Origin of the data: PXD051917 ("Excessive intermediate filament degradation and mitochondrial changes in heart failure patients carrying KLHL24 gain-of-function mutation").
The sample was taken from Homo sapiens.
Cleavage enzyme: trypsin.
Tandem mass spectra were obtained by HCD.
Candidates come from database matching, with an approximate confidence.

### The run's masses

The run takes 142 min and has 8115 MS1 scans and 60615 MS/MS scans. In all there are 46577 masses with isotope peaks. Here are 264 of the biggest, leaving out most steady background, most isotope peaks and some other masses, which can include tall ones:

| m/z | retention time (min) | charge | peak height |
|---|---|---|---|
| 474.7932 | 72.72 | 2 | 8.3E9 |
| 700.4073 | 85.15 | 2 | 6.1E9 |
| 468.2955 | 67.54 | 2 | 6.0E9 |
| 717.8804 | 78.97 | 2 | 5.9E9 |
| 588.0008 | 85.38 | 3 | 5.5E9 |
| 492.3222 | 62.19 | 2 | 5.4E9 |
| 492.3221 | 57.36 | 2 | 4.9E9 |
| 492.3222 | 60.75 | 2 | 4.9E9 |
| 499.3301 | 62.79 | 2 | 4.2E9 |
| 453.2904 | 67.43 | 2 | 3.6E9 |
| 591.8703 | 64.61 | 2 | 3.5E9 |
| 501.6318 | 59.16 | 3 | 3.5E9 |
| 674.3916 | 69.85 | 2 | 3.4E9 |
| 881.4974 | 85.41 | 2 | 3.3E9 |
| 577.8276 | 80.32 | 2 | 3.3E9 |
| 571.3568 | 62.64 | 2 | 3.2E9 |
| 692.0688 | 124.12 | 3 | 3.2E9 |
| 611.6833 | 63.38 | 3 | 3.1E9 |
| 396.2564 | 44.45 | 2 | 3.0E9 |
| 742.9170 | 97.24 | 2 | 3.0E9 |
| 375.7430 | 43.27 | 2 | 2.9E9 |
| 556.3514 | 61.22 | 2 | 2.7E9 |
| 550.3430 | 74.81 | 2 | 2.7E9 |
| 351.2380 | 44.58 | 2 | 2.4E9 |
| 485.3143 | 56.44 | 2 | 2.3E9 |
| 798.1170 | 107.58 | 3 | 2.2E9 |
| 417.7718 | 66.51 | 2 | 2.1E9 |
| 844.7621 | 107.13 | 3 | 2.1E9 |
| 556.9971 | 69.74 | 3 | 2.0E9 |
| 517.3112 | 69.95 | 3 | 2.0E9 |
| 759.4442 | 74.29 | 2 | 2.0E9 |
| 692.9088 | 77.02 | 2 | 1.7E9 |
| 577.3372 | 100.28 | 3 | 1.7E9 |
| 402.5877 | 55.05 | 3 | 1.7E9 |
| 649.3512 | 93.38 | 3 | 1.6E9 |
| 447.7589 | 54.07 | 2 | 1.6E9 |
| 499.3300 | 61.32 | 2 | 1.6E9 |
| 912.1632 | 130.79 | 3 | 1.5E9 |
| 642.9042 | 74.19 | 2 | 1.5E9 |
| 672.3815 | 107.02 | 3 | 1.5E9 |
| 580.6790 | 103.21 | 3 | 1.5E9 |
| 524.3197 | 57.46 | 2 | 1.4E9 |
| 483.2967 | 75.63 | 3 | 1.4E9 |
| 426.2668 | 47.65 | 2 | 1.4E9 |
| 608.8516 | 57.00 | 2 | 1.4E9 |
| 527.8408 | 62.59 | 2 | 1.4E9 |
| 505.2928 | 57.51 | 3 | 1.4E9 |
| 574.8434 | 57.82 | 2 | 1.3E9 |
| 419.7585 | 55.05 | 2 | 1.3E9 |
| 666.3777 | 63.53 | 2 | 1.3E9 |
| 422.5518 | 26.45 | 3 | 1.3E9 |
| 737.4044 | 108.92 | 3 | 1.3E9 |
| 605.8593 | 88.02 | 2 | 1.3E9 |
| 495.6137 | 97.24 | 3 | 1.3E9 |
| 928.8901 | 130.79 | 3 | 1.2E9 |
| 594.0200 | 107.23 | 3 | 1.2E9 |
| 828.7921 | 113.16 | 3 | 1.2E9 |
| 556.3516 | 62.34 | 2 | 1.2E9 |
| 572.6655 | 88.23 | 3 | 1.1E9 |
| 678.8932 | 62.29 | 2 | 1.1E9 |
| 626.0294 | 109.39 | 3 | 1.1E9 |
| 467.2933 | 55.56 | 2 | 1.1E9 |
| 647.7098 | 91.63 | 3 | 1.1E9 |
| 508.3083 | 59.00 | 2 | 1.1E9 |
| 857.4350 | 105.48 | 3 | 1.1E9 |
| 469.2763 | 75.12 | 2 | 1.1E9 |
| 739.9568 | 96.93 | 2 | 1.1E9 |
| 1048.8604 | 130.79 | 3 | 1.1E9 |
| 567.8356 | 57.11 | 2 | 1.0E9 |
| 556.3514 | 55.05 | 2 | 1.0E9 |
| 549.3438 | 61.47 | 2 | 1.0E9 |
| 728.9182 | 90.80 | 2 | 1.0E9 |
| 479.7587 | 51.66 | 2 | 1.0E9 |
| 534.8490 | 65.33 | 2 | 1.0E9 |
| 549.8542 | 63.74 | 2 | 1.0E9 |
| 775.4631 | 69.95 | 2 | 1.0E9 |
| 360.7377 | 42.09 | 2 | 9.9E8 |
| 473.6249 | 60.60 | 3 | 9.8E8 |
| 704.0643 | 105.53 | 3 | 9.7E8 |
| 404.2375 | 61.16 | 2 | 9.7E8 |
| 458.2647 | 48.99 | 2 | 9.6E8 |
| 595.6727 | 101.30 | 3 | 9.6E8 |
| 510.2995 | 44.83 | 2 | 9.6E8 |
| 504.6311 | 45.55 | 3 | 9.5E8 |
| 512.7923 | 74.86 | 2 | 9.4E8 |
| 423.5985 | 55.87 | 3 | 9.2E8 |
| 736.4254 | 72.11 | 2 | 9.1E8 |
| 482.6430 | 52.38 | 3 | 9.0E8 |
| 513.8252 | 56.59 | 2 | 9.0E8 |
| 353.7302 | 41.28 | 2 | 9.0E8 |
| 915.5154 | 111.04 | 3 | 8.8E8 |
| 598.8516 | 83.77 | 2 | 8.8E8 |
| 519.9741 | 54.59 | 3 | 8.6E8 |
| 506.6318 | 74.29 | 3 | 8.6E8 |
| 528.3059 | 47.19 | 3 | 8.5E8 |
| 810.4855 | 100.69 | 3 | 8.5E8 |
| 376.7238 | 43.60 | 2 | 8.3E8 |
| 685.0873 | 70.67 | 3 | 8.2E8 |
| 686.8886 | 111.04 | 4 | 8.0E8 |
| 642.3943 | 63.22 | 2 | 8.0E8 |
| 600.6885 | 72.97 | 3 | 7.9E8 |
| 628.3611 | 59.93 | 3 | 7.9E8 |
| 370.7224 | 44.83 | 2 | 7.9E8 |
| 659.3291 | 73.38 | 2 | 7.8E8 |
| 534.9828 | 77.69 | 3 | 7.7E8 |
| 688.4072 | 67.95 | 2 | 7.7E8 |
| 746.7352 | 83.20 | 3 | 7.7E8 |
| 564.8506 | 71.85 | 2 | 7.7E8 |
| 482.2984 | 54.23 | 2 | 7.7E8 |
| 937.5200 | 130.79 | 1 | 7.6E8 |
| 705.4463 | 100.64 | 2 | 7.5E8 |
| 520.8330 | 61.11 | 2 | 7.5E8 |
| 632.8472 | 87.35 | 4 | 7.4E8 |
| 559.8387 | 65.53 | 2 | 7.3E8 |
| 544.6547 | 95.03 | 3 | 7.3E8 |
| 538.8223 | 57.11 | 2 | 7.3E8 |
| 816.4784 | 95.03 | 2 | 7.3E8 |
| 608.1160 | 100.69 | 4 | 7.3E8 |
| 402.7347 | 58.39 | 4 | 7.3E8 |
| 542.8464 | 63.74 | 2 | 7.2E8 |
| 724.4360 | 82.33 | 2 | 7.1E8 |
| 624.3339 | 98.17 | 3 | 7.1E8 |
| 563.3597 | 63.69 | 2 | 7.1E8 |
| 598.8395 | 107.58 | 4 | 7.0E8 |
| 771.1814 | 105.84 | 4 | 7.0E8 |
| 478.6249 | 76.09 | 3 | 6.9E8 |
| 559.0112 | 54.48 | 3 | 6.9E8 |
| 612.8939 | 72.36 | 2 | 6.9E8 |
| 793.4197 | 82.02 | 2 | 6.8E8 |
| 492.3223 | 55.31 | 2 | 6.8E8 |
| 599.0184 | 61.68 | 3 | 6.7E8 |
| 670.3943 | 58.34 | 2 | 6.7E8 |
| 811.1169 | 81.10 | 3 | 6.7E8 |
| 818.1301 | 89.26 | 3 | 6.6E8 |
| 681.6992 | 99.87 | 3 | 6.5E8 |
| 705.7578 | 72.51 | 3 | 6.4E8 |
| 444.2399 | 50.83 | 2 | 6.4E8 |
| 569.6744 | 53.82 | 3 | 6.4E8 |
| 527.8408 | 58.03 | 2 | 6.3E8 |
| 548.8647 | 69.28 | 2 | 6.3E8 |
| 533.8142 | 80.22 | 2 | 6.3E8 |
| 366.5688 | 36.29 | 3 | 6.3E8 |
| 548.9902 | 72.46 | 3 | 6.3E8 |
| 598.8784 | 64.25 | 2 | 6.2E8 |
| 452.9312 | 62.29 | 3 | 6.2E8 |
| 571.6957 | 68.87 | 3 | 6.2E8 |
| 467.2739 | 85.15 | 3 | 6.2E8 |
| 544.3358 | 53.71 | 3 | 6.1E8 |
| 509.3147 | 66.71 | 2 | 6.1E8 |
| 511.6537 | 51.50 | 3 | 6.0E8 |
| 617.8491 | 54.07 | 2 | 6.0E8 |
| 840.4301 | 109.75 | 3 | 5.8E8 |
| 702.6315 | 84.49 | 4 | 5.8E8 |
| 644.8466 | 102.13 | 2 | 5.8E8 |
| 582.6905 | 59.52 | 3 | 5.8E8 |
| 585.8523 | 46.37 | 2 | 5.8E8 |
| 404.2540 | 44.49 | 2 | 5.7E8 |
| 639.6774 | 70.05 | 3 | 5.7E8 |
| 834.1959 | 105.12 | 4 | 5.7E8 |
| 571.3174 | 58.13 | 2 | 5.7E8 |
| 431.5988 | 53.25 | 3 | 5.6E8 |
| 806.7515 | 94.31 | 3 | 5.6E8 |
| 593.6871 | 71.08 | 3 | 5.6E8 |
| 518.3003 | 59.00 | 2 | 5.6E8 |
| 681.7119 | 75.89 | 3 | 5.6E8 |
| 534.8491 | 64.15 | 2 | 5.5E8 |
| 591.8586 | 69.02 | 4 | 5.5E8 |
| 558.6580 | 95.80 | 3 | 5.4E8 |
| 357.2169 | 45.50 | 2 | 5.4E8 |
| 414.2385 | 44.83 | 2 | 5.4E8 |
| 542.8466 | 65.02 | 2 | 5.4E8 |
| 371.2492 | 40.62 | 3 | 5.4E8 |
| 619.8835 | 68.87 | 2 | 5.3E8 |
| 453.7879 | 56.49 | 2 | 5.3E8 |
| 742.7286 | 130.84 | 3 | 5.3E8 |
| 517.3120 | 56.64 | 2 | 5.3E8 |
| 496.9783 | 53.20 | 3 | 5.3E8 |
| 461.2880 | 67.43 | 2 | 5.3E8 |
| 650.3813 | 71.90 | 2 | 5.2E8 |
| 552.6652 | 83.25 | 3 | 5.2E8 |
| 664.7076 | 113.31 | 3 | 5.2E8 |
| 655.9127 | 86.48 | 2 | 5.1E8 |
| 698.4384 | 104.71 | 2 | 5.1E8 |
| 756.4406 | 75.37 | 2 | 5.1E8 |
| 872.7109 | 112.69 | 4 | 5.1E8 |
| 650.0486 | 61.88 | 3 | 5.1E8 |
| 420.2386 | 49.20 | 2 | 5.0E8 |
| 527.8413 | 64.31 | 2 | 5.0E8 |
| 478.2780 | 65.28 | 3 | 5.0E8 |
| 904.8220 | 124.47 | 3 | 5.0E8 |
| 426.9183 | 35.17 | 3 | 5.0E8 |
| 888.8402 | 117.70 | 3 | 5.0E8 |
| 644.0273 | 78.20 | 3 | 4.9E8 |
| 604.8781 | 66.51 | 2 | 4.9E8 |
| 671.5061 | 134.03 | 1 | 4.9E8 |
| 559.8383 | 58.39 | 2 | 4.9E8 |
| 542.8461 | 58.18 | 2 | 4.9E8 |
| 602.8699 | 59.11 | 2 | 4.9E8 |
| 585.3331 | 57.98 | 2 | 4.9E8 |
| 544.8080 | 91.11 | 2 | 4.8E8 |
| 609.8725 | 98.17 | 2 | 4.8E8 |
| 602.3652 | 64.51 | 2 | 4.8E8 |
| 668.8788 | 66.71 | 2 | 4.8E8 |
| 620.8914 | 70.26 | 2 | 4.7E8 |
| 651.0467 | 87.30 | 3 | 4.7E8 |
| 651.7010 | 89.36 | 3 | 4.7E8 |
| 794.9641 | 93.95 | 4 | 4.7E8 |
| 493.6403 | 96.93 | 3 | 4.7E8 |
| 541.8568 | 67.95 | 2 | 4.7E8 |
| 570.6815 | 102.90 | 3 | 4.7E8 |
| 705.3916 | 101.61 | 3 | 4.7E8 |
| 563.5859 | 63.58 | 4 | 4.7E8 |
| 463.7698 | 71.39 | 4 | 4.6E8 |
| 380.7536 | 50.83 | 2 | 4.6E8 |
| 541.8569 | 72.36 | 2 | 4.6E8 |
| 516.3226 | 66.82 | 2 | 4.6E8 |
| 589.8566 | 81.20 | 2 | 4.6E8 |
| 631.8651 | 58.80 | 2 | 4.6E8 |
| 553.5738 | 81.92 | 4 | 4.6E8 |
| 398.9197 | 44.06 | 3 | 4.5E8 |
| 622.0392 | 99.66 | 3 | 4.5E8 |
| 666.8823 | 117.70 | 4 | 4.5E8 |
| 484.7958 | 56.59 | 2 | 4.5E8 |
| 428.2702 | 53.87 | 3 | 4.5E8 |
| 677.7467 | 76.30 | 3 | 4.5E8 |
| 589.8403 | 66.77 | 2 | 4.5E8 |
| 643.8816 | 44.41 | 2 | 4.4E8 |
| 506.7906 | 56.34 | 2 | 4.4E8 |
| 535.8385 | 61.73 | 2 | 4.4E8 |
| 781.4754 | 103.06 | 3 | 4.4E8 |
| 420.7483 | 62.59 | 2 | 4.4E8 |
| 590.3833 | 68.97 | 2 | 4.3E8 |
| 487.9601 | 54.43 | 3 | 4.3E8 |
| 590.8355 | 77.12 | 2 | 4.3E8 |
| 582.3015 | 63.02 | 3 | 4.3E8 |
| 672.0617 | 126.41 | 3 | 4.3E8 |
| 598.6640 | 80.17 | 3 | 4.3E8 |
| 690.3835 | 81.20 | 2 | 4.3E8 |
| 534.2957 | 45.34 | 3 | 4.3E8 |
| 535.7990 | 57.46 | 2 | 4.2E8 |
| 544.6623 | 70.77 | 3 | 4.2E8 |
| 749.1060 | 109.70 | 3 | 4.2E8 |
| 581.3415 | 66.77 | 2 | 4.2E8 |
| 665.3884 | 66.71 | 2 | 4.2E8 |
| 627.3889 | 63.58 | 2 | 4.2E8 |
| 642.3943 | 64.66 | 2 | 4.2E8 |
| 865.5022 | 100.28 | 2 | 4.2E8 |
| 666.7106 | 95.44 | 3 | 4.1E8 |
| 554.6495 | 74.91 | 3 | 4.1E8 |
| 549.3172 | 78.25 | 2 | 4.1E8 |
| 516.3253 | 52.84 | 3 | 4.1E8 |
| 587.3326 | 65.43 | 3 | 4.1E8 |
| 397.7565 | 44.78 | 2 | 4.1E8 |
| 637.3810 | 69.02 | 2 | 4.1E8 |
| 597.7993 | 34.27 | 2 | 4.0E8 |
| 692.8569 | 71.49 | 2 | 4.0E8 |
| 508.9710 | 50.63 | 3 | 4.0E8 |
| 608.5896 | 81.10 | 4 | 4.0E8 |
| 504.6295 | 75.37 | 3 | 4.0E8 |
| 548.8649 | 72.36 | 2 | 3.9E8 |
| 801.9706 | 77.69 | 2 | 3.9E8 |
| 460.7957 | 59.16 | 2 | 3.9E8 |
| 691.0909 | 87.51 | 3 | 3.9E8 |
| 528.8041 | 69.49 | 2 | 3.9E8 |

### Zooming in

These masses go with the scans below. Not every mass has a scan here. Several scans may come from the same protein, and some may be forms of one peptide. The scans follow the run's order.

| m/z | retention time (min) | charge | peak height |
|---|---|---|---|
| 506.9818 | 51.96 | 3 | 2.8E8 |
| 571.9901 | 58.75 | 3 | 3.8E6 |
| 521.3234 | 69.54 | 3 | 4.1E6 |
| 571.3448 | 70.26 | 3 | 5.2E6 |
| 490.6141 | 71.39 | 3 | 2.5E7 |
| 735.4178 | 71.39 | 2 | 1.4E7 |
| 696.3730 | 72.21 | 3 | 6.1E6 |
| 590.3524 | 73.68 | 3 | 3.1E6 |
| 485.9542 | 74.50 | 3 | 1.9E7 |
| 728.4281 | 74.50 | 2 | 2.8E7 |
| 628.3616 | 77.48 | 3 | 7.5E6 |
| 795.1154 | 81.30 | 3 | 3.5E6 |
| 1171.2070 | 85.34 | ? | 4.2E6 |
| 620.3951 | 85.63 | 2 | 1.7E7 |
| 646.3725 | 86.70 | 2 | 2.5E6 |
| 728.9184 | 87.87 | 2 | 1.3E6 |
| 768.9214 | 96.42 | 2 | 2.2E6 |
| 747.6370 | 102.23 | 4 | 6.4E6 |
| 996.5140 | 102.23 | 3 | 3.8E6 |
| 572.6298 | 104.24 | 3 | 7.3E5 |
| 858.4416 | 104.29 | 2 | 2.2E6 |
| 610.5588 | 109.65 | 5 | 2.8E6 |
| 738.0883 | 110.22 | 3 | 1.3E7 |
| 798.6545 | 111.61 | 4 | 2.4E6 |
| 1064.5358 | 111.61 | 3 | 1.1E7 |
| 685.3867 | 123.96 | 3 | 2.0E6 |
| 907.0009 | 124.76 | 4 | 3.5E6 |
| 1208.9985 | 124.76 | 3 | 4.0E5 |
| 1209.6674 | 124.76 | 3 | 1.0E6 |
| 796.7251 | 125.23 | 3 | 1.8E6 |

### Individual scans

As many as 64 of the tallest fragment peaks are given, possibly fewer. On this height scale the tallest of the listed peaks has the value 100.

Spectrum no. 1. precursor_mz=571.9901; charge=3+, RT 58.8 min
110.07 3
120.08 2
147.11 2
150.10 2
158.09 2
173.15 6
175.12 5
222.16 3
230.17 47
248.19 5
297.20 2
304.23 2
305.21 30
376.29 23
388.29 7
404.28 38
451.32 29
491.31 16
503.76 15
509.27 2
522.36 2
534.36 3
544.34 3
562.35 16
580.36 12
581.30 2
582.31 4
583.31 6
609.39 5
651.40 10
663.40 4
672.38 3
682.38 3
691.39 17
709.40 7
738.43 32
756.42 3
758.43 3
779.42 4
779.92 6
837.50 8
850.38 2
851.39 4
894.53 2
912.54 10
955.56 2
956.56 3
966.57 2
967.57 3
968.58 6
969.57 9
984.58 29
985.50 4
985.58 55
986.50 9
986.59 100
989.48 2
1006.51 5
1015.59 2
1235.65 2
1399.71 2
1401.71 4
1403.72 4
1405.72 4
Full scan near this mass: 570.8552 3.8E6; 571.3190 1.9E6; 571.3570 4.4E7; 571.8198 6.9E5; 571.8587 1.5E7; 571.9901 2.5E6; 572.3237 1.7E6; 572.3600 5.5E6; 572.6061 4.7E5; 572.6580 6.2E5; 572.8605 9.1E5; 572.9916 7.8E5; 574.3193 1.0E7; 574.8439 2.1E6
Marked peaks: tag ion (305.21); y1 (451.32); b6²⁺ (503.76); y2 (522.36); y3 (609.39); b3-NH3 (672.38); y6 (894.53); b6-NH3 (989.48); b6 (1006.51); y9-H2O (1235.65)
ID: [TMTpro]-RNNMADVSAK[TMTpro], probability 0.90

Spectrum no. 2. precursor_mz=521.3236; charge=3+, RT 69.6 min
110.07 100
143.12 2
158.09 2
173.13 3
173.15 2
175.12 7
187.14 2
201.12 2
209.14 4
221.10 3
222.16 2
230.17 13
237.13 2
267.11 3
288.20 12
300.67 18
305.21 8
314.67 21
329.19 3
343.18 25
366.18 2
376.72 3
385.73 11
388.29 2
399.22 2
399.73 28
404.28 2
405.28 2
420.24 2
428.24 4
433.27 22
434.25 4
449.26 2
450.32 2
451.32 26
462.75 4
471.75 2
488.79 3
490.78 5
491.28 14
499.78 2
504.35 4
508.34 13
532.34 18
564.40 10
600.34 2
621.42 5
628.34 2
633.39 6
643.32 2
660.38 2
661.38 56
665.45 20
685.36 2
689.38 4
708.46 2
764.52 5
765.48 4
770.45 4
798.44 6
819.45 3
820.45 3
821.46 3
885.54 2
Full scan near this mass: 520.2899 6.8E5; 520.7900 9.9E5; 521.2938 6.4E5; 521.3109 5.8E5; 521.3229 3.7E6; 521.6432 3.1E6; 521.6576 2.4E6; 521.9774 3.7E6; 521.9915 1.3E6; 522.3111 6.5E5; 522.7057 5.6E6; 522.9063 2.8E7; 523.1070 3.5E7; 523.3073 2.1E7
Marked peaks: Imm-H (110.07); int. VT-CO (173.13); int. VT (201.12); int. HV-CO (209.14); int. HV (237.13); int. EH (267.11); tag ion (305.21); int. VEH (366.18); b4²⁺ (399.73); a1 (405.28); b1 (433.27); b5²⁺ (449.26); y1 (451.32); b6-H2O²⁺ (490.78); b6²⁺ (499.78); a2 (504.35); b2 (532.34); y2 (564.40); a3 (633.39); b3 (661.38); y3 (665.45); y4 (764.52); a4 (770.45); b4 (798.44)
ID: [TMTpro]-QVEHVTIK[TMTpro], probability 0.99
Likely co-fragmented peptide: [TMTpro]-EGHGLGSLGK[TMTpro] (3+, m/z 521.64): b2 (491.28); y2 (508.34); y3 (621.42); b3 (628.34); b4 (685.36); y4 (708.46); y5 (765.48)

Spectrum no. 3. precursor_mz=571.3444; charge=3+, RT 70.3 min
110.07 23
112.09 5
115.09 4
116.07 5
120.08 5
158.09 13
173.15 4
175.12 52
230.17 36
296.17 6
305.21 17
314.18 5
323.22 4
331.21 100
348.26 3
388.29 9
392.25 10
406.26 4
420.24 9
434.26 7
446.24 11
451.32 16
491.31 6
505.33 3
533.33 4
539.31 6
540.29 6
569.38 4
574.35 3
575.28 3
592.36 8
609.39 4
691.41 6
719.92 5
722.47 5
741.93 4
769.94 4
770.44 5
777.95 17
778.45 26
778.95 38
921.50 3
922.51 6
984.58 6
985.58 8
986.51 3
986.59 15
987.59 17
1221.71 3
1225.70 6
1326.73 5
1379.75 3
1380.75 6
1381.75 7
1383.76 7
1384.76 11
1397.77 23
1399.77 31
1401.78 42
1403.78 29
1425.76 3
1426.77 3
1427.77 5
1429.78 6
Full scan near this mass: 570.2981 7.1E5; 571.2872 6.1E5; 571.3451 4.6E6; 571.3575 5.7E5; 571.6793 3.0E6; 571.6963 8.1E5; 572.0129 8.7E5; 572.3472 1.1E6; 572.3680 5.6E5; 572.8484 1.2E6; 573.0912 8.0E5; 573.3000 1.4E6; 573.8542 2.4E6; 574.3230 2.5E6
Marked peaks: Imm-R-NH3 (112.09); y1-NH3 (158.09); y1 (175.12); tag ion (305.21); y3-NH3 (314.18); y3 (331.21); b1 (392.25); y4 (446.24); b2 (491.31); b5²⁺ (569.38); b3-H2O (574.35); y5 (575.28); b3 (592.36); b7²⁺ (691.41); b8²⁺ (719.92); y8 (1221.71)
ID: [TMTpro]-SVTLK[TMTpro]EDGVR, probability 0.99

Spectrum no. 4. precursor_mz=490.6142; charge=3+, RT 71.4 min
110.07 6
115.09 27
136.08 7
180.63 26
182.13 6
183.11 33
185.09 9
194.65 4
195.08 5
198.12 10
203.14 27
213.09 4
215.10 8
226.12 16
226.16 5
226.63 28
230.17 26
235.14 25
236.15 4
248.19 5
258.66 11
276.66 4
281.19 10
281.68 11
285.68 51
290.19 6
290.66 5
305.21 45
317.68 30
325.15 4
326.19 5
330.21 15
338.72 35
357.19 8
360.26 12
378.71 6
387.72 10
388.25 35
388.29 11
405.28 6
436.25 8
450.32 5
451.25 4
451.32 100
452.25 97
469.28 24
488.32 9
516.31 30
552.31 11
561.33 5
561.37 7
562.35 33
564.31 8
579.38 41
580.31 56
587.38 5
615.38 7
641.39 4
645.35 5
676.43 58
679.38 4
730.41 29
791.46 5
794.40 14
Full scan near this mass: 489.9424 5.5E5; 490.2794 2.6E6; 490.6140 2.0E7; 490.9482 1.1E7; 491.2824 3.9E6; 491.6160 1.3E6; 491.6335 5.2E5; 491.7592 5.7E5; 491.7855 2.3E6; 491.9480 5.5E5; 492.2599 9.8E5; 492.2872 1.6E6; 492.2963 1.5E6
Marked peaks: int. DP-CO (185.09); int. PQ-CO (198.12); int. DP (213.09); int. VD (215.10); int. PQ (226.12); y1²⁺ (226.16); y2-NH3²⁺ (281.68); y2²⁺ (290.19); tag ion (305.21); y3-NH3²⁺ (330.21); y3²⁺ (338.72); y4-NH3²⁺ (387.72); y1 (451.32); b1 (452.25); b2-CH4SO (516.31); a2 (552.31); y2-H2O (561.37); y2-NH3 (562.35); y2 (579.38); b2 (580.31); b3-CH4SO (615.38); y3 (676.43); b3 (679.38); b4-CH4SO (730.41); y4 (791.46); b4 (794.40)
ID: [TMTpro]-M[Oxidation]QVDPQK[TMTpro], probability 0.99

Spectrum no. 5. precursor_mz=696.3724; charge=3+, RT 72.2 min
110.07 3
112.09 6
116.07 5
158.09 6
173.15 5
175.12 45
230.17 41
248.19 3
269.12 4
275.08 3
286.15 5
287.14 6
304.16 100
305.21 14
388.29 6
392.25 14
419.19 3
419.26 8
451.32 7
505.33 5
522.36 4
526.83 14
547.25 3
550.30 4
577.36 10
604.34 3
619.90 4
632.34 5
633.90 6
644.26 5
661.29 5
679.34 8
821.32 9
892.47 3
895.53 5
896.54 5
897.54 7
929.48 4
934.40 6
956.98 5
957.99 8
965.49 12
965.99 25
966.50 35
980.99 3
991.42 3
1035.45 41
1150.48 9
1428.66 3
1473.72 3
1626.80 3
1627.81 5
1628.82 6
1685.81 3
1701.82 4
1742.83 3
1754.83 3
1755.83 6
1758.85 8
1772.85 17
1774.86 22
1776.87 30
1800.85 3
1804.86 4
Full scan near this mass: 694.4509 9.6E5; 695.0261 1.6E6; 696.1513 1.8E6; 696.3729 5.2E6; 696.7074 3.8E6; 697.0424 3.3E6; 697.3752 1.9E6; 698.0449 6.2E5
Marked peaks: Imm-R-NH3 (112.09); y1-NH3 (158.09); y1 (175.12); int. C[Carbamidomethyl]N (275.08); y2-H2O (286.15); y2-NH3 (287.14); y2 (304.16); tag ion (305.21); b1 (392.25); y3 (419.19); b2 (505.33); b4²⁺ (526.83); y4 (547.25); b5²⁺ (577.36); b6²⁺ (633.90); y5-NH3 (644.26); y5 (661.29); y6 (821.32); y7 (934.40); y8 (1035.45); y9 (1150.48)
ID: [TMTpro]-SIK[TMTpro]DTIC[Carbamidomethyl]NQDER, probability 0.99

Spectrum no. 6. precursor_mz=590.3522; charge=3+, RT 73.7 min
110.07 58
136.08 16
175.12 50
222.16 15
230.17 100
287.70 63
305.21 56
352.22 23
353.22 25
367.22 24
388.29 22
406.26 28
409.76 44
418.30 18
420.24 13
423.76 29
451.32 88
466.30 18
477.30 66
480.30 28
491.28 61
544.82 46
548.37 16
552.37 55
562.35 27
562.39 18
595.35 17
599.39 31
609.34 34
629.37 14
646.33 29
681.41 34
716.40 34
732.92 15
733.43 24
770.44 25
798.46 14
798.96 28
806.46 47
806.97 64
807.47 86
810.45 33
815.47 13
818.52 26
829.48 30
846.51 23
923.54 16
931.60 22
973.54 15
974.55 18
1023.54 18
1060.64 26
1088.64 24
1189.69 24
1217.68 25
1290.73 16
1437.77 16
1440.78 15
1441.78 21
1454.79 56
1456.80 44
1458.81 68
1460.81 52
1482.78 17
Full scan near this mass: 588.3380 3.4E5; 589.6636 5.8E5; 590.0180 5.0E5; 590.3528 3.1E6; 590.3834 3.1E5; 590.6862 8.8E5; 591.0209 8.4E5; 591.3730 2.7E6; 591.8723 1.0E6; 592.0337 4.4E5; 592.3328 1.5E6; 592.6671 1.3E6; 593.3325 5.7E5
Marked peaks: tag ion (305.21); b4²⁺ (367.22); b5²⁺ (423.76); y1 (451.32); b6²⁺ (480.30); b7²⁺ (544.82); y2 (552.37); b8²⁺ (609.34); b3-NH3 (629.37); y3 (681.41); b4-NH3 (716.40); b4 (733.43); y4 (810.45); a5 (818.52); b5-NH3 (829.48); b5 (846.51); y5 (923.54); a7 (1060.64); b7 (1088.64); a8 (1189.69); b8 (1217.68); y9-H2O (1290.73)
ID: [TMTpro]-RANSLLEETK[TMTpro], probability 0.99

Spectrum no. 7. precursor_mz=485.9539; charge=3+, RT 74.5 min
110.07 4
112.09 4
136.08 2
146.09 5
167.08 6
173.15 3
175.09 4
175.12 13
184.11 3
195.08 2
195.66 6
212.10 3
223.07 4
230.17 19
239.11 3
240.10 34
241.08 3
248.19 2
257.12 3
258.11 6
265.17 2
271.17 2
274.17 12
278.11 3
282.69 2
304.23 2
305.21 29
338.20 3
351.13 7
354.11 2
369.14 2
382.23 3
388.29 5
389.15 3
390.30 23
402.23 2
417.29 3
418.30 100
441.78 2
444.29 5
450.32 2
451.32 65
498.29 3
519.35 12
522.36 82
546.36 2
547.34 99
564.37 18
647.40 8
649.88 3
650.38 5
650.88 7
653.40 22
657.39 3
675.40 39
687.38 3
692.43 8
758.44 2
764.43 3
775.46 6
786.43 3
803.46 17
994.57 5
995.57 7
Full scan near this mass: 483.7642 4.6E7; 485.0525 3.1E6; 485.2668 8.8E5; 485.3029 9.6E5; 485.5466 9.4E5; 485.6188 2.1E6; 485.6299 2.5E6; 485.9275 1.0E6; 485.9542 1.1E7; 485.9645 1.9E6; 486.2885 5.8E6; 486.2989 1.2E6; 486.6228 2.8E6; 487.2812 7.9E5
Marked peaks: int. EQ-H2O (240.10); int. QQ (257.12); int. EQ (258.11); tag ion (305.21); a1 (390.30); b1 (418.30); y1 (451.32); a2 (519.35); y2 (522.36); b2 (547.34); a3 (647.40); y3 (653.40); b3-H2O (657.39); b3 (675.40); y4-NH3 (764.43); a4 (775.46); b4-NH3 (786.43); b4 (803.46)
ID: [TMTpro]-LEQQMAK[TMTpro], probability 0.99

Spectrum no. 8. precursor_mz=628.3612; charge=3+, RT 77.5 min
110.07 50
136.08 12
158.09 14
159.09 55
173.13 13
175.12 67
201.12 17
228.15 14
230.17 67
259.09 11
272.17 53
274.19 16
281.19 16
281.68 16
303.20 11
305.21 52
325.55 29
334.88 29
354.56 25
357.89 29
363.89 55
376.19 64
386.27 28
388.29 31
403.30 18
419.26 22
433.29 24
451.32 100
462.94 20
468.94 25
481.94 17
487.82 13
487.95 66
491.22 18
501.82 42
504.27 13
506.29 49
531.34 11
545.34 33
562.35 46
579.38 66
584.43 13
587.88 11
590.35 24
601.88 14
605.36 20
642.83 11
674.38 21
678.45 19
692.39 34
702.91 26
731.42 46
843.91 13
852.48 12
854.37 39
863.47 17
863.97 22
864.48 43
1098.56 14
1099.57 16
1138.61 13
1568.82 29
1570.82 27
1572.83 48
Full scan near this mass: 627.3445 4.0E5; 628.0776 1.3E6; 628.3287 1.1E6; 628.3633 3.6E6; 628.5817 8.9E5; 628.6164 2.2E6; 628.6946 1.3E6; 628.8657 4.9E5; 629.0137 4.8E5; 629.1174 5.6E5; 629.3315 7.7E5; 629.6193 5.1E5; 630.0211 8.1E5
Marked peaks: no assignments
ID: no confident match

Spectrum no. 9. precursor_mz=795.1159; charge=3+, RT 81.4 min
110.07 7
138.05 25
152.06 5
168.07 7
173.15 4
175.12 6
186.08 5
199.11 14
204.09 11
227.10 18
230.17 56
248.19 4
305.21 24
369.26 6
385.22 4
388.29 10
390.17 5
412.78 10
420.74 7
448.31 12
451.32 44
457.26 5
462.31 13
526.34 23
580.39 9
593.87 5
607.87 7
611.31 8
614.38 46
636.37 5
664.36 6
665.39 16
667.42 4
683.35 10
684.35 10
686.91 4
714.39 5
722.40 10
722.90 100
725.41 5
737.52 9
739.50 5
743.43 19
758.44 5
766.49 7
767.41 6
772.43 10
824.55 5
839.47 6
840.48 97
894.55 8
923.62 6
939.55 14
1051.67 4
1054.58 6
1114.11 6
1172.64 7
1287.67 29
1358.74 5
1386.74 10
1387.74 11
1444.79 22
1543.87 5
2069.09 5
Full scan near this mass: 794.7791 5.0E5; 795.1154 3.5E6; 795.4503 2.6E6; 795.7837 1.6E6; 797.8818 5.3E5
Marked peaks: int. PE-CO (199.11); int. PE (227.10); tag ion (305.21); b1²⁺ (369.26); int. PEY (390.17); b2²⁺ (412.78); y4²⁺ (420.74); y1 (451.32); b3²⁺ (462.31); b4²⁺ (526.34); b5²⁺ (607.87); y2 (614.38); b6²⁺ (665.39); b7-NH3²⁺ (714.39); b7²⁺ (722.90); y3-H2O (725.41); b1 (737.52); y3 (743.43); b8²⁺ (772.43); b2 (824.55); y4 (840.48); b3 (923.62); y5 (939.55); b4 (1051.67); y6 (1054.58); b7 (1444.79); b8 (1543.87)
ID: [TMTpro]-K[TMTpro]SVQYDDVPEYK[TMTpro], probability 0.99

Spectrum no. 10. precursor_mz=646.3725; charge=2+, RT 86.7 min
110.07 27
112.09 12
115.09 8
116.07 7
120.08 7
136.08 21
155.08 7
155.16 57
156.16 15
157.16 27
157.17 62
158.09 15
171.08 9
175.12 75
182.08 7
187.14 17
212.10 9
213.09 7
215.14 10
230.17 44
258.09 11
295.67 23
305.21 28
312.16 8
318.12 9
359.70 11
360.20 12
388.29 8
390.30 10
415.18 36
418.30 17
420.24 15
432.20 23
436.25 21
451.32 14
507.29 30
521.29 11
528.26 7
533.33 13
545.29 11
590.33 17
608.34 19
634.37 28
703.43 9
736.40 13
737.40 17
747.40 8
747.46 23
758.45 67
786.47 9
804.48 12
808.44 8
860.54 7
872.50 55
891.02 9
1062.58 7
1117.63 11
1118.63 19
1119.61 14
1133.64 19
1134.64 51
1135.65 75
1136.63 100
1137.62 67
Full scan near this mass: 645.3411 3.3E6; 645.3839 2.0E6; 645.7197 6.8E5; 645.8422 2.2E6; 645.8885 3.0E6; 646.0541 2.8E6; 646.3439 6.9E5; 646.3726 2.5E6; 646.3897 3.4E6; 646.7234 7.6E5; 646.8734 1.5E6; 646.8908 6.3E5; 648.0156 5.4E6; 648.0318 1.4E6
Marked peaks: Imm-R-NH3 (112.09); y1-NH3 (158.09); y1 (175.12); tag ion (305.21); y2-NH3 (318.12); y3-NH3 (415.18); b1 (420.24); y3 (432.20); b2 (521.29); y4-NH3 (528.26); y4 (545.29); b3 (634.37); b4 (747.46); b5 (860.54); y7 (872.50); b7 (1117.63)
ID: [TMTpro]-DTLILPC[Carbamidomethyl]R, probability 0.50 or [TMTpro]-DTIIIPC[Carbamidomethyl]R, probability 0.50
These differ only by I and L, which have the same mass.

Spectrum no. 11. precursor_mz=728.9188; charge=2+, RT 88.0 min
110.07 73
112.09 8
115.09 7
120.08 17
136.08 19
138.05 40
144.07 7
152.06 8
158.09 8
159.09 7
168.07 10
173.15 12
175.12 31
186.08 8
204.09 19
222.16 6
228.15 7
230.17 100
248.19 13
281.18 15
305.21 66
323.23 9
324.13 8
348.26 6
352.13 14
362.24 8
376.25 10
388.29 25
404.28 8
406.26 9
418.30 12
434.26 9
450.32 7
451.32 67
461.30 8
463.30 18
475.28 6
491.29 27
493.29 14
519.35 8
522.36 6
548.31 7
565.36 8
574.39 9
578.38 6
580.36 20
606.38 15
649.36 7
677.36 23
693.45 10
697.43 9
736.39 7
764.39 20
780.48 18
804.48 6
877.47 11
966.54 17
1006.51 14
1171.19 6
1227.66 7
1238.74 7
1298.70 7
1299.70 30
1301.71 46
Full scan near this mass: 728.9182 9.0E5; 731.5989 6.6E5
Marked peaks: Imm-W (159.09); tag ion (305.21); y1 (451.32); a1 (463.30); b1 (491.29); b2 (548.31); y2 (580.36); a3 (649.36); b3 (677.36); y3 (693.45); a4 (736.39); b4 (764.39); y4 (780.48); b5 (877.47); y6 (966.54); b6 (1006.51)
ID: [TMTpro]-WGESLEK[TMTpro], probability 0.99

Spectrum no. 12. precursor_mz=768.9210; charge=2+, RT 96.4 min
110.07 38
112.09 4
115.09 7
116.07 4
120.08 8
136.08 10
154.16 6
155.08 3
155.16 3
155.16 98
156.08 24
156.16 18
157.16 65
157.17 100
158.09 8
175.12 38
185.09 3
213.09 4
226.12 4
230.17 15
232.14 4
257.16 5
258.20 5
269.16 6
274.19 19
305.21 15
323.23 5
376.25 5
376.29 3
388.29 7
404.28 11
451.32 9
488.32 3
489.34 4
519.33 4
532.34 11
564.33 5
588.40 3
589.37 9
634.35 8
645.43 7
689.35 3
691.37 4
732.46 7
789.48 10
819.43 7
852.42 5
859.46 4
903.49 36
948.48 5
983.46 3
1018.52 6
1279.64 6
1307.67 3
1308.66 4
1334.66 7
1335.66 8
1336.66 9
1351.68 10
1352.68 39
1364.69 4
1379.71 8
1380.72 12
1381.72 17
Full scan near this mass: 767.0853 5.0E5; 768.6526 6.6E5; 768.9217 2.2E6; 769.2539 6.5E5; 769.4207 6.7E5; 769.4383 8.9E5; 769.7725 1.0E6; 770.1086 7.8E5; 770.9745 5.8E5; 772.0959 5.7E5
Marked peaks: Imm-R-NH3 (112.09); y1-NH3 (158.09); y1 (175.12); y2 (232.14); tag ion (305.21); b1 (376.25); b2 (489.34); b3 (588.40); y6 (689.35)
ID: [TMTpro]-ALVMETLNEGR, probability 0.90

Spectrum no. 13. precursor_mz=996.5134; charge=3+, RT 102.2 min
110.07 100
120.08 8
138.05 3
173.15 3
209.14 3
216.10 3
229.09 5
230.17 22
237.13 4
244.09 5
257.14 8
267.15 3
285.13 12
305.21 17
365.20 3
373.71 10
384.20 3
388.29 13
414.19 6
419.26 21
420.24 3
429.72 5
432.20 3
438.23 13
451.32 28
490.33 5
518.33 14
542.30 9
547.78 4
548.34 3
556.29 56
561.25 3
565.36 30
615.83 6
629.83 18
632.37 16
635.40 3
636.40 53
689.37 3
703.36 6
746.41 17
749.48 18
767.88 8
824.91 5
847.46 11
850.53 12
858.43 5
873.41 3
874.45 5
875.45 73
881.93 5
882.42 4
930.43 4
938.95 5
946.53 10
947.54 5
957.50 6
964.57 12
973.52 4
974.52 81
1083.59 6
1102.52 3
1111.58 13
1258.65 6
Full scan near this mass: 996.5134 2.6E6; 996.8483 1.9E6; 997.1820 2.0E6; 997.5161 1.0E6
Marked peaks: Imm-H (110.07); Imm-F (120.08); int. VH-CO (209.14); int. NT (216.10); int. NN (229.09); int. VH (237.13); int. NE (244.09); int. HF-CO (257.14); int. HF (285.13); tag ion (305.21); int. VHF (384.20); b1 (419.26); int. HFF (432.20); y1 (451.32); a2 (490.33); b2 (518.33); b7-NH3²⁺ (547.78); y2-NH3 (548.34); b7²⁺ (556.29); int. HFFE (561.25); y2 (565.36); b8²⁺ (629.83); b3 (632.37); y3 (636.40); b9²⁺ (703.36); b4 (746.41); y4 (749.48); b10²⁺ (767.88); b11²⁺ (824.91); a5 (847.46); y5 (850.53); b5-NH3 (858.43); b12-NH3²⁺ (873.41); b5 (875.45); b12²⁺ (881.93); b13-NH3²⁺ (930.43); b13²⁺ (938.95); a6 (946.53); y6-NH3 (947.54); b6-NH3 (957.50); y6 (964.57); b6 (974.52); a7 (1083.59); b7 (1111.58); b8 (1258.65)
ID: [TMTpro]-NVNNEVHFFENNNFNTIANK[TMTpro], probability 0.99

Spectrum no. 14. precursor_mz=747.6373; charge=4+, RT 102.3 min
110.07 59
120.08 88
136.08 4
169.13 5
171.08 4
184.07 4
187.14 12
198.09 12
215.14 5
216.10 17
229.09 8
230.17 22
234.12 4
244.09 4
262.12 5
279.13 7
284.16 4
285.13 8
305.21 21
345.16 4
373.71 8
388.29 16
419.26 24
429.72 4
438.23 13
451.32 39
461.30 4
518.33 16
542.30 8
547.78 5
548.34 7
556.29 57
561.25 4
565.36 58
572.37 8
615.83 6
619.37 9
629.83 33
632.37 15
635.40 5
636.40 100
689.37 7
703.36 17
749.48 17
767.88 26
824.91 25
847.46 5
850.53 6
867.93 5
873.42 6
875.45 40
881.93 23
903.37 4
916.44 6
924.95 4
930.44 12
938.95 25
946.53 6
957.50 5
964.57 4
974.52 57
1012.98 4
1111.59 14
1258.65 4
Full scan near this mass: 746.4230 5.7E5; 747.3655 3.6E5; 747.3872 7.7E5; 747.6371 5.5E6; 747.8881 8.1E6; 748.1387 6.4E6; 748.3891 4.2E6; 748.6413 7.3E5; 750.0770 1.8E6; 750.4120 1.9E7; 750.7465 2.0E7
The same neutral mass as scan 13, in a different charge state and at about the same time. Shared peaks include that scan's b12²⁺, b13²⁺, y1, y2, y3, y4, y5 and y6.
Marked peaks: Imm-H (110.07); Imm-F (120.08); int. TI-CO (187.14); int. NT-H2O (198.09); int. TI (215.14); int. NT (216.10); int. NN (229.09); int. NF-CO (234.12); int. NE (244.09); int. NF (262.12); int. HF (285.13); tag ion (305.21); b1 (419.26); y1 (451.32); b2 (518.33); b7-NH3²⁺ (547.78); y2-NH3 (548.34); b7²⁺ (556.29); int. HFFE (561.25); y2 (565.36); y3-NH3 (619.37); b8²⁺ (629.83); b3 (632.37); y3 (636.40); b9²⁺ (703.36); y4 (749.48); b10²⁺ (767.88); b11²⁺ (824.91); a5 (847.46); y5 (850.53); b12-NH3²⁺ (873.42); b5 (875.45); b12²⁺ (881.93); b13-NH3²⁺ (930.44); b13²⁺ (938.95); a6 (946.53); b6-NH3 (957.50); y6 (964.57); b6 (974.52); b7 (1111.59); b8 (1258.65)
ID: [TMTpro]-NVNNEVHFFENNNFNTIANK[TMTpro], probability 0.99

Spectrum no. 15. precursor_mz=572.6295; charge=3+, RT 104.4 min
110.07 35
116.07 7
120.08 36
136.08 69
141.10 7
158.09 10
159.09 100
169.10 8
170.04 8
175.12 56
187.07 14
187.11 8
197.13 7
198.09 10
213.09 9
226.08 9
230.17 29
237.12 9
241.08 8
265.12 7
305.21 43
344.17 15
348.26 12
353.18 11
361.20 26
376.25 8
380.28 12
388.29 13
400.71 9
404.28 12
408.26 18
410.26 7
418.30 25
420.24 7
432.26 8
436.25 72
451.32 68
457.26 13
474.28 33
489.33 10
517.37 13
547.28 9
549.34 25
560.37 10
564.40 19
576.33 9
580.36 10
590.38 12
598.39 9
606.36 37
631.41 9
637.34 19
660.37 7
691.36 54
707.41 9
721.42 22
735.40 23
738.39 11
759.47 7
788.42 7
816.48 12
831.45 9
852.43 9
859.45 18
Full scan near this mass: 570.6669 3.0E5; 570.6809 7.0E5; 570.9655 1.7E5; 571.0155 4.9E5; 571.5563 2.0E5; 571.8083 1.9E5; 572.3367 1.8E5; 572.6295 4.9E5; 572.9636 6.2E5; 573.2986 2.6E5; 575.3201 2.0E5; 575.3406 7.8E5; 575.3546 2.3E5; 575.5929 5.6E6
Marked peaks: Imm-Y (136.08); y1-NH3 (158.09); Imm-W (159.09); y1 (175.12); int. GE (187.07); int. TY-CO (237.12); int. TY (265.12); tag ion (305.21); y2-NH3 (344.17); y2 (361.20); a1 (408.26); b1 (436.25); y3-NH3 (457.26); y3 (474.28); b2 (549.34); b3 (606.36); y4 (637.34); a4 (707.41); b4 (735.40); y5 (738.39); y6 (852.43)
ID: [TMTpro]-MLGEENTYLWR, probability 0.99

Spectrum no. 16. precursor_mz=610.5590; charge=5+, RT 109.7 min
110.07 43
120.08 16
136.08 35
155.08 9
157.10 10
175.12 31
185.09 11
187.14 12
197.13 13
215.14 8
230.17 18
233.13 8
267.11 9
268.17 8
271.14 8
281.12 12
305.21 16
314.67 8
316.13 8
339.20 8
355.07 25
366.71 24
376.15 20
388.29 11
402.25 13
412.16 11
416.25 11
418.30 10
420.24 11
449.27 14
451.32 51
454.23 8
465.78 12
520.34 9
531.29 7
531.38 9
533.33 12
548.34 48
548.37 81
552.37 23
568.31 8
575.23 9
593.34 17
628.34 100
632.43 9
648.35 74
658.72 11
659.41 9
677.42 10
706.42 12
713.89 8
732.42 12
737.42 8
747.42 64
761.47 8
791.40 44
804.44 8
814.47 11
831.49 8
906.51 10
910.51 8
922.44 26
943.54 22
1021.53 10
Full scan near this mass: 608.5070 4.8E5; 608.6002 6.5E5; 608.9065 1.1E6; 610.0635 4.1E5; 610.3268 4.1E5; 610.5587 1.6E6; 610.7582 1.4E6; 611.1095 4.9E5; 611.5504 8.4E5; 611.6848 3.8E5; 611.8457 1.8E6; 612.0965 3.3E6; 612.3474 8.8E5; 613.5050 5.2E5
Marked peaks: Imm-H (110.07); tag ion (305.21); b1 (420.24); y1 (451.32); b2 (533.33); y2 (548.37); b3 (648.35); y12³⁺ (658.72); y3-H2O (659.41); y3 (677.42); int. PSK[TMTpro]D (732.42); b4 (747.42); y4 (814.47); int. PSK[TMTpro]DV (831.49); b6-H2O (943.54)
ID: [TMTpro]-DLDVITIPSK[TMTpro]DVVMVHEPK[TMTpro] as its M+1 isotope, probability 0.99

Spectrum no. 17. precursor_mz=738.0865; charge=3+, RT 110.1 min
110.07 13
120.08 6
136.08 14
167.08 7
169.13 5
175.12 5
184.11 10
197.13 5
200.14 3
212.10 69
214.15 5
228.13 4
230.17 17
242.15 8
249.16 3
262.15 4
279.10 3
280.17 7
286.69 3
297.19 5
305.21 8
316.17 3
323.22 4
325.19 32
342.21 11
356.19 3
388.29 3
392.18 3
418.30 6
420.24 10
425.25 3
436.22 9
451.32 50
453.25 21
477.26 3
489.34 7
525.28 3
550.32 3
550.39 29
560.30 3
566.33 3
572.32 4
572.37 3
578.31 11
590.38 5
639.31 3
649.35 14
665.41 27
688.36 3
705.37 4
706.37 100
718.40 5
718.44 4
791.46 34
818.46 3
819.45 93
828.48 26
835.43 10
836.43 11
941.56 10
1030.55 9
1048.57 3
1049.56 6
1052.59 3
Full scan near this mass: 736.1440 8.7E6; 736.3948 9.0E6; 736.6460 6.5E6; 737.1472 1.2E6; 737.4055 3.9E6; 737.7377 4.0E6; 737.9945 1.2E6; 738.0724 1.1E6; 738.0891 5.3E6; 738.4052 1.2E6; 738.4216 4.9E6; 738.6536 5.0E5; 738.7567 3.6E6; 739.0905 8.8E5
Marked peaks: Imm-Y (136.08); int. PN-CO (184.11); int. NL-CO (200.14); int. PN (212.10); int. LQ-CO (214.15); int. NL (228.13); int. LQ (242.15); int. YD (279.10); tag ion (305.21); int. IPN (325.19); int. NLQ (356.19); int. LYD (392.18); b1 (420.24); y1 (451.32); int. PNLQ (453.25); b2 (477.26); a3 (550.32); y2 (550.39); b3-H2O (560.30); int. PNLQL (566.33); b3 (578.31); b4 (649.35); y3 (665.41); b5-H2O (688.36); b5 (706.37); a6 (791.46); b6 (819.45); y4 (828.48); y5 (941.56); b8 (1030.55); y6-NH3 (1052.59)
ID: [TMTpro]-DGTAGIPNLQLYDVK[TMTpro], probability 0.99
Likely co-fragmented peptide: [TMTpro]-LATQSNEITIPVTFESR (3+, m/z 737.40): y1 (175.12); y2 (262.15); b2 (489.34); b3 (590.38); y5 (639.31); b4 (718.44); y7 (835.43); y9 (1049.56)

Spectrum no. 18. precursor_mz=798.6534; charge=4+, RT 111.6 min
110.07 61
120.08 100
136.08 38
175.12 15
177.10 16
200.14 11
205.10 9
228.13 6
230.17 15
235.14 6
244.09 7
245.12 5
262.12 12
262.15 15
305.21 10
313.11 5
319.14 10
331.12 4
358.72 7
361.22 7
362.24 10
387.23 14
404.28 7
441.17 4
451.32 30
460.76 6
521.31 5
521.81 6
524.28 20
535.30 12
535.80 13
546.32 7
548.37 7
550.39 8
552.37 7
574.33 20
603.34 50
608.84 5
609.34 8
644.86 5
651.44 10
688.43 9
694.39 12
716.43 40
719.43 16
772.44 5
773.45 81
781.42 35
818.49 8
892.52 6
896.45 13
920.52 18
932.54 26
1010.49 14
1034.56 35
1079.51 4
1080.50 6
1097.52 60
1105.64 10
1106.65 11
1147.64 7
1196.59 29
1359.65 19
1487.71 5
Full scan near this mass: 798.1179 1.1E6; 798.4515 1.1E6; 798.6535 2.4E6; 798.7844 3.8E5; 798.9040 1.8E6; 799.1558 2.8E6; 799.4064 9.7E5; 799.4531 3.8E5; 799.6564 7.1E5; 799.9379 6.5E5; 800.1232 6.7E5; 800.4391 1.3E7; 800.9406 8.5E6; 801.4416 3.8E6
Marked peaks: Imm-F (120.08); Imm-Y (136.08); y1 (175.12); int. GF-CO (177.10); int. NI-CO (200.14); int. GF (205.10); int. NI (228.13); int. DQ (244.09); y2-NH3 (245.12); int. FN (262.12); y2 (262.15); tag ion (305.21); int. GFN (319.14); int. GGTD (331.12); y3 (361.22); b1 (362.24); y4 (524.28); b3 (546.32); b4 (603.34); a5 (688.43); y6 (694.39); b5 (716.43); b6 (773.45); y7 (781.42); a7 (892.52); y8 (896.45); b7 (920.52); y9 (1010.49); b8 (1034.56); y10-NH3 (1080.50); y10 (1097.52); b9 (1147.64); y11 (1196.59); y12 (1359.65); y13 (1487.71)
ID: [TMTpro]-GPSGLGFNIVGGTDQQYVSNDSGIYVSR, probability 0.99
Likely co-fragmented peptide: [TMTpro]-VSLDVNHFAPDELTVK[TMTpro] (3+, m/z 798.12): y1 (451.32); y2 (550.39); y3 (651.44); b4 (719.43); b5 (818.49); b6 (932.54); y7 (1105.64)

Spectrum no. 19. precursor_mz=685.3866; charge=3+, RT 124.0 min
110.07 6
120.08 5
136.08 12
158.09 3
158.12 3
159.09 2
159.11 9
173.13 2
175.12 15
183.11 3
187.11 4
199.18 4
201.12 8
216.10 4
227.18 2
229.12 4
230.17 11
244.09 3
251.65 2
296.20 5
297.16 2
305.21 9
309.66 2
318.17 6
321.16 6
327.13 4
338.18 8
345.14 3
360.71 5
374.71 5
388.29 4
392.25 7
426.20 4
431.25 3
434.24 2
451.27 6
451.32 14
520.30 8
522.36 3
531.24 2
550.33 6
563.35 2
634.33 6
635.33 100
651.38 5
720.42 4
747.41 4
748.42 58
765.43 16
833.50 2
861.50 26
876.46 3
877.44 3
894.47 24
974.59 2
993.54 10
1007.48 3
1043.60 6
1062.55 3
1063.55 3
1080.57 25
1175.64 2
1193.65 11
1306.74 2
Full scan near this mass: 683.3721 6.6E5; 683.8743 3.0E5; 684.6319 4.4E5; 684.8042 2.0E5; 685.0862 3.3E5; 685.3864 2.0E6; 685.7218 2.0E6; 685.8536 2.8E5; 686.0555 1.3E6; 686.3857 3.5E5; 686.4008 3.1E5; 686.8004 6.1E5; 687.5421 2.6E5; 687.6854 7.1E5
Marked peaks: Imm-Y (136.08); y1-NH3 (158.09); int. SV-CO (159.11); int. LS-CO (173.13); y1 (175.12); int. LS-H2O (183.11); int. SV (187.11); int. IL-CO (199.18); int. LS (201.12); int. NT (216.10); int. IL (227.18); int. DI (229.12); int. QD (244.09); tag ion (305.21); y2-NH3 (321.16); int. ENT-H2O (327.13); y2 (338.18); int. ENT (345.14); b1 (392.25); y3-NH3 (434.24); y3 (451.27); b2 (520.30); y4 (550.33); b3 (635.33); y5 (651.38); a4 (720.42); y6-H2O (747.41); b4 (748.42); y6 (765.43); a5 (833.50); b5 (861.50); y7-H2O (876.46); y7-NH3 (877.44); y7 (894.47); b6 (974.59); y8 (993.54); b7-H2O (1043.60); y9-H2O (1062.55); y9-NH3 (1063.55); y9 (1080.57); y10-H2O (1175.64); y10 (1193.65); y11 (1306.74)
ID: [TMTpro]-SQDILLSVENTVIYR, probability 0.99

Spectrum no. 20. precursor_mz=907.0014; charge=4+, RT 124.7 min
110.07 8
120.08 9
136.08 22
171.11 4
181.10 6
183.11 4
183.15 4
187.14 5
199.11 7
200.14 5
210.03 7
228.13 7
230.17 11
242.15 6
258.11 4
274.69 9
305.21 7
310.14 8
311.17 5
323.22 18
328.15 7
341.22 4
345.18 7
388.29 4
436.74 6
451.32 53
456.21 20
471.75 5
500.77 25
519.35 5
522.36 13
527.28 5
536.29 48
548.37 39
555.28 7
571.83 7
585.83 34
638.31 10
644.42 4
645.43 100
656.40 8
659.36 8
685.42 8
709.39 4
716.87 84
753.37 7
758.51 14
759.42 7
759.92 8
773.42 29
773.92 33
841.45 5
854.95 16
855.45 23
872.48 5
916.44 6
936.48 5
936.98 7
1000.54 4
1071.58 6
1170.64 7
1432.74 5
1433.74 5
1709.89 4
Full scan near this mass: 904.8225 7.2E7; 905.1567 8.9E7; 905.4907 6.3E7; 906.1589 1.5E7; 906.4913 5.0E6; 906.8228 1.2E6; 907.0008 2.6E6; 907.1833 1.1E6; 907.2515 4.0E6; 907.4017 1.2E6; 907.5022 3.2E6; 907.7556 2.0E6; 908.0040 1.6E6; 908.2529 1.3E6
Marked peaks: Imm-H (110.07); Imm-F (120.08); Imm-Y (136.08); int. AV (171.11); int. PT-H2O (181.10); int. PT (199.11); int. QV-CO (200.14); int. QV (228.13); int. IQ (242.15); int. EQ (258.11); y2²⁺ (274.69); tag ion (305.21); int. PTE-H2O (310.14); y3²⁺ (323.22); int. PTE (328.15); int. IQV (341.22); b5²⁺ (436.74); y1 (451.32); int. PTEQ (456.21); b6²⁺ (500.77); b2 (519.35); b7-H2O²⁺ (527.28); b7²⁺ (536.29); y2 (548.37); int. PTEQV (555.28); b8²⁺ (585.83); y3 (645.43); b3 (656.40); b9²⁺ (659.36); b10²⁺ (716.87); y4 (758.51); b11²⁺ (773.42); b11²⁺ 13C (773.92); b12²⁺ (854.95); b12²⁺ 13C (855.45); b5 (872.48); b13²⁺ (936.48); b13²⁺ 13C (936.98); b6 (1000.54); b7 (1071.58); b8 (1170.64); b10 (1432.74); b10 13C (1433.74)
ID: [TMTpro]-TIHSEQAVFDIYYPTEQVTIQVLPPK[TMTpro], probability 0.99

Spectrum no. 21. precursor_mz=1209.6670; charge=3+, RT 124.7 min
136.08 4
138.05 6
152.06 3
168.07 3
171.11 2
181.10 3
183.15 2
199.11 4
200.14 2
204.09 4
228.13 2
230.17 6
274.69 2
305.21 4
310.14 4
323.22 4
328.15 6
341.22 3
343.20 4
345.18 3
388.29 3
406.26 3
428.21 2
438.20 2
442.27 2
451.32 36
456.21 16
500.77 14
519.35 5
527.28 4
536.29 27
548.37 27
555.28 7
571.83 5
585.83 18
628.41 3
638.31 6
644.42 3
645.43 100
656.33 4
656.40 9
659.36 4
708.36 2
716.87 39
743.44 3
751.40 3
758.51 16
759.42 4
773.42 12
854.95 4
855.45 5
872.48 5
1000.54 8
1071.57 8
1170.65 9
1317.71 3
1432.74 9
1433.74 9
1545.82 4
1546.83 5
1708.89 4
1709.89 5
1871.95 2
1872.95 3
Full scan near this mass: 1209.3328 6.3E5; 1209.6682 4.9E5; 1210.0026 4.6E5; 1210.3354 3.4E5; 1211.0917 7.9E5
Marked peaks: Imm-Y (136.08); int. AV (171.11); int. PT-H2O (181.10); int. PT (199.11); int. QV-CO (200.14); int. QV (228.13); y2²⁺ (274.69); tag ion (305.21); int. PTE-H2O (310.14); y3²⁺ (323.22); int. PTE (328.15); int. IQV (341.22); int. TIQ (343.20); b1 (406.26); int. EQAV (428.21); int. QVTI (442.27); y1 (451.32); int. PTEQ (456.21); b6²⁺ (500.77); b2 (519.35); b7-H2O²⁺ (527.28); b7²⁺ (536.29); y2 (548.37); int. PTEQV (555.28); b8²⁺ (585.83); a3 (628.41); y3 (645.43); int. PTEQVT (656.33); b3 (656.40); b9²⁺ (659.36); b10-NH3²⁺ (708.36); b10²⁺ (716.87); b4 (743.44); y4 (758.51); b11²⁺ (773.42); b12²⁺ (854.95); b12²⁺ 13C (855.45); b5 (872.48); b6 (1000.54); b7 (1071.57); b8 (1170.65); b9 (1317.71); b10 (1432.74); b10 13C (1433.74); b11 (1545.82); b11 13C (1546.83); b12 (1708.89); b12 13C (1709.89); b13 (1871.95); b13 13C (1872.95)
ID: [TMTpro]-TIHSEQAVFDIYYPTEQVTIQVLPPK[TMTpro] as its M+2 isotope, probability 0.99

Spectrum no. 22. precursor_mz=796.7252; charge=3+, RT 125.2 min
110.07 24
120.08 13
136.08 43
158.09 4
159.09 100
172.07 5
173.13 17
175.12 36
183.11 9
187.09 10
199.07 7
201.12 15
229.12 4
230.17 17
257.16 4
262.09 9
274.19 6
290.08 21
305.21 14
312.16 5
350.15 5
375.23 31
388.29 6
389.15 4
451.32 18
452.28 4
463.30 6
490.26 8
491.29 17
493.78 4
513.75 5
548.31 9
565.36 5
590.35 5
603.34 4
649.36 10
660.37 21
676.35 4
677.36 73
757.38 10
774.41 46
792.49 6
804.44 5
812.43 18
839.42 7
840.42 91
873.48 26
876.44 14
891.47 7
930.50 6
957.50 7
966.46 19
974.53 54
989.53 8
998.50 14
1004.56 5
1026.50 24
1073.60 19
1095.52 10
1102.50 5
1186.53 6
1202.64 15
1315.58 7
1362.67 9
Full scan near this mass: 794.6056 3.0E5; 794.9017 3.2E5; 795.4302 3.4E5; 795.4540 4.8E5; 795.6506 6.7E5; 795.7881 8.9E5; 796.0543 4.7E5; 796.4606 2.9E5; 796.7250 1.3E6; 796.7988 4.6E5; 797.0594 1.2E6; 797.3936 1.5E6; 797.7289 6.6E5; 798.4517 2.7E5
Marked peaks: Imm-Y (136.08); y1-NH3 (158.09); Imm-W (159.09); int. NG (172.07); int. VT-CO (173.13); y1 (175.12); int. VT-H2O (183.11); int. VT (201.12); int. EV (229.12); y2-NH3 (257.16); int. C[Carbamidomethyl]E-CO (262.09); y2 (274.19); int. C[Carbamidomethyl]E (290.08); tag ion (305.21); int. YW (350.15); y3 (375.23); int. C[Carbamidomethyl]EV (389.15); a1 (463.30); y4 (490.26); b1 (491.29); b2 (548.31); y5 (603.34); a3 (649.36); y6 (660.37); b3 (677.36); y7-NH3 (757.38); y7 (774.41); a4 (812.43); b4 (840.42); y8 (873.48); y9-NH3 (957.50); y9 (974.53); a5 (998.50); b5 (1026.50); y10 (1073.60); b6 (1186.53); y11 (1202.64); b7 (1315.58); y12 (1362.67)
ID: [TMTpro]-WGEYWC[Carbamidomethyl]EVTVNGLDTVR, probability 0.99

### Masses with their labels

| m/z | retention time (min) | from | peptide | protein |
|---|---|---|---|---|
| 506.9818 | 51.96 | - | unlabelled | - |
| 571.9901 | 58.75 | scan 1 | [TMTpro]-RNNMADVSAK[TMTpro] | RUSF1 |
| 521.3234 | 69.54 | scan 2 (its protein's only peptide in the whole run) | [TMTpro]-QVEHVTIK[TMTpro] | EPM2A (rests on one peptide) |
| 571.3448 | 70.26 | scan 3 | [TMTpro]-SVTLK[TMTpro]EDGVR | SLC25A3 |
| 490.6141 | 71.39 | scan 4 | [TMTpro]-M[Oxidation]QVDPQK[TMTpro] | SLC25A3 |
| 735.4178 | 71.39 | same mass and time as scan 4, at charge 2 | [TMTpro]-M[Oxidation]QVDPQK[TMTpro] | SLC25A3 |
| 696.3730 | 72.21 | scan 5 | [TMTpro]-SIK[TMTpro]DTIC[Carbamidomethyl]NQDER | CORO1C |
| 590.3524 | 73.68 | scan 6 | [TMTpro]-RANSLLEETK[TMTpro] | PROS1 |
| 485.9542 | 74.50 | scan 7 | [TMTpro]-LEQQMAK[TMTpro] | CORO1C |
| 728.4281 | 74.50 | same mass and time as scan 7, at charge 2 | [TMTpro]-LEQQMAK[TMTpro] | CORO1C |
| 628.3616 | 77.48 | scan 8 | unlabelled | - |
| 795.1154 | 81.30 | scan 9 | [TMTpro]-K[TMTpro]SVQYDDVPEYK[TMTpro] | ALCAM |
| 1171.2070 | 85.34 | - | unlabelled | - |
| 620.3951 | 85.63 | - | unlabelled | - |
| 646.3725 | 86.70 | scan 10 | [TMTpro]-DTLILPC[Carbamidomethyl]R (I or L uncertain) | ALCAM (or a close relative) |
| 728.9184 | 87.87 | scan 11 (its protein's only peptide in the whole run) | [TMTpro]-WGESLEK[TMTpro] | RGS3 (rests on one peptide) |
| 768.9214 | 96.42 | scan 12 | [TMTpro]-ALVMETLNEGR | RUSF1 |
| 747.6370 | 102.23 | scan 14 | [TMTpro]-NVNNEVHFFENNNFNTIANK[TMTpro] | EIF2A |
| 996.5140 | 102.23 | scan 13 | [TMTpro]-NVNNEVHFFENNNFNTIANK[TMTpro] | EIF2A |
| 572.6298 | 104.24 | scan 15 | [TMTpro]-MLGEENTYLWR | SLC25A3 |
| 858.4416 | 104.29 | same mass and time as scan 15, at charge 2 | [TMTpro]-MLGEENTYLWR | SLC25A3 |
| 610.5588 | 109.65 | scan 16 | [TMTpro]-DLDVITIPSK[TMTpro]DVVMVHEPK[TMTpro] as its M+1 isotope | KIF2A |
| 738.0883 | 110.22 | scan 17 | [TMTpro]-DGTAGIPNLQLYDVK[TMTpro] | EIF2A |
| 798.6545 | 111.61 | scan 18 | [TMTpro]-GPSGLGFNIVGGTDQQYVSNDSGIYVSR | SYNJ2BP |
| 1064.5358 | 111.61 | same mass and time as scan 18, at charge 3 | [TMTpro]-GPSGLGFNIVGGTDQQYVSNDSGIYVSR | SYNJ2BP |
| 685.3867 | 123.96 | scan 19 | [TMTpro]-SQDILLSVENTVIYR | PROS1 |
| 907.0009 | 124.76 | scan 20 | [TMTpro]-TIHSEQAVFDIYYPTEQVTIQVLPPK[TMTpro] | ALCAM |
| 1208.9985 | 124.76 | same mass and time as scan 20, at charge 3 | [TMTpro]-TIHSEQAVFDIYYPTEQVTIQVLPPK[TMTpro] | ALCAM |
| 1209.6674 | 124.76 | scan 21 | [TMTpro]-TIHSEQAVFDIYYPTEQVTIQVLPPK[TMTpro] as its M+2 isotope | ALCAM |
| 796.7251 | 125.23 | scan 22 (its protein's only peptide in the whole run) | [TMTpro]-WGEYWC[Carbamidomethyl]EVTVNGLDTVR | MRPL9 (rests on one peptide) |

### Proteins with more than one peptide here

- Scans 1 and 12: 2 peptides of RUS family member 1 (RUSF1, Q96GQ5). These scans cover residues 221-230 and 281-291 of its 468 residues.
- Scans 3, 4 and 15: 3 peptides of Solute carrier family 25 member 3 (SLC25A3, Q00325). These scans cover residues 93-99, 108-117 and 151-161 of its 362 residues.
- Scans 5 and 7: 2 peptides of Coronin-1C (CORO1C, Q9ULV4). These scans cover residues 450-461 and 465-471 of its 474 residues.
- Scans 6 and 19: 2 peptides of Vitamin K-dependent protein S (PROS1, P07225). These scans cover residues 41-50 and 547-561 of its 676 residues.
- Scans 9, 10, 20 and 21: 3 peptides of CD166 antigen (ALCAM, Q13740). These scans cover residues 37-44, 76-87 and 232-257 of its 583 residues. 1 of the peptides could also come from a close relative.
- Scans 13, 14 and 17: 2 peptides of Eukaryotic translation initiation factor 2A (EIF2A, Q9BY44). These scans cover residues 101-115 and 145-164 of its 585 residues.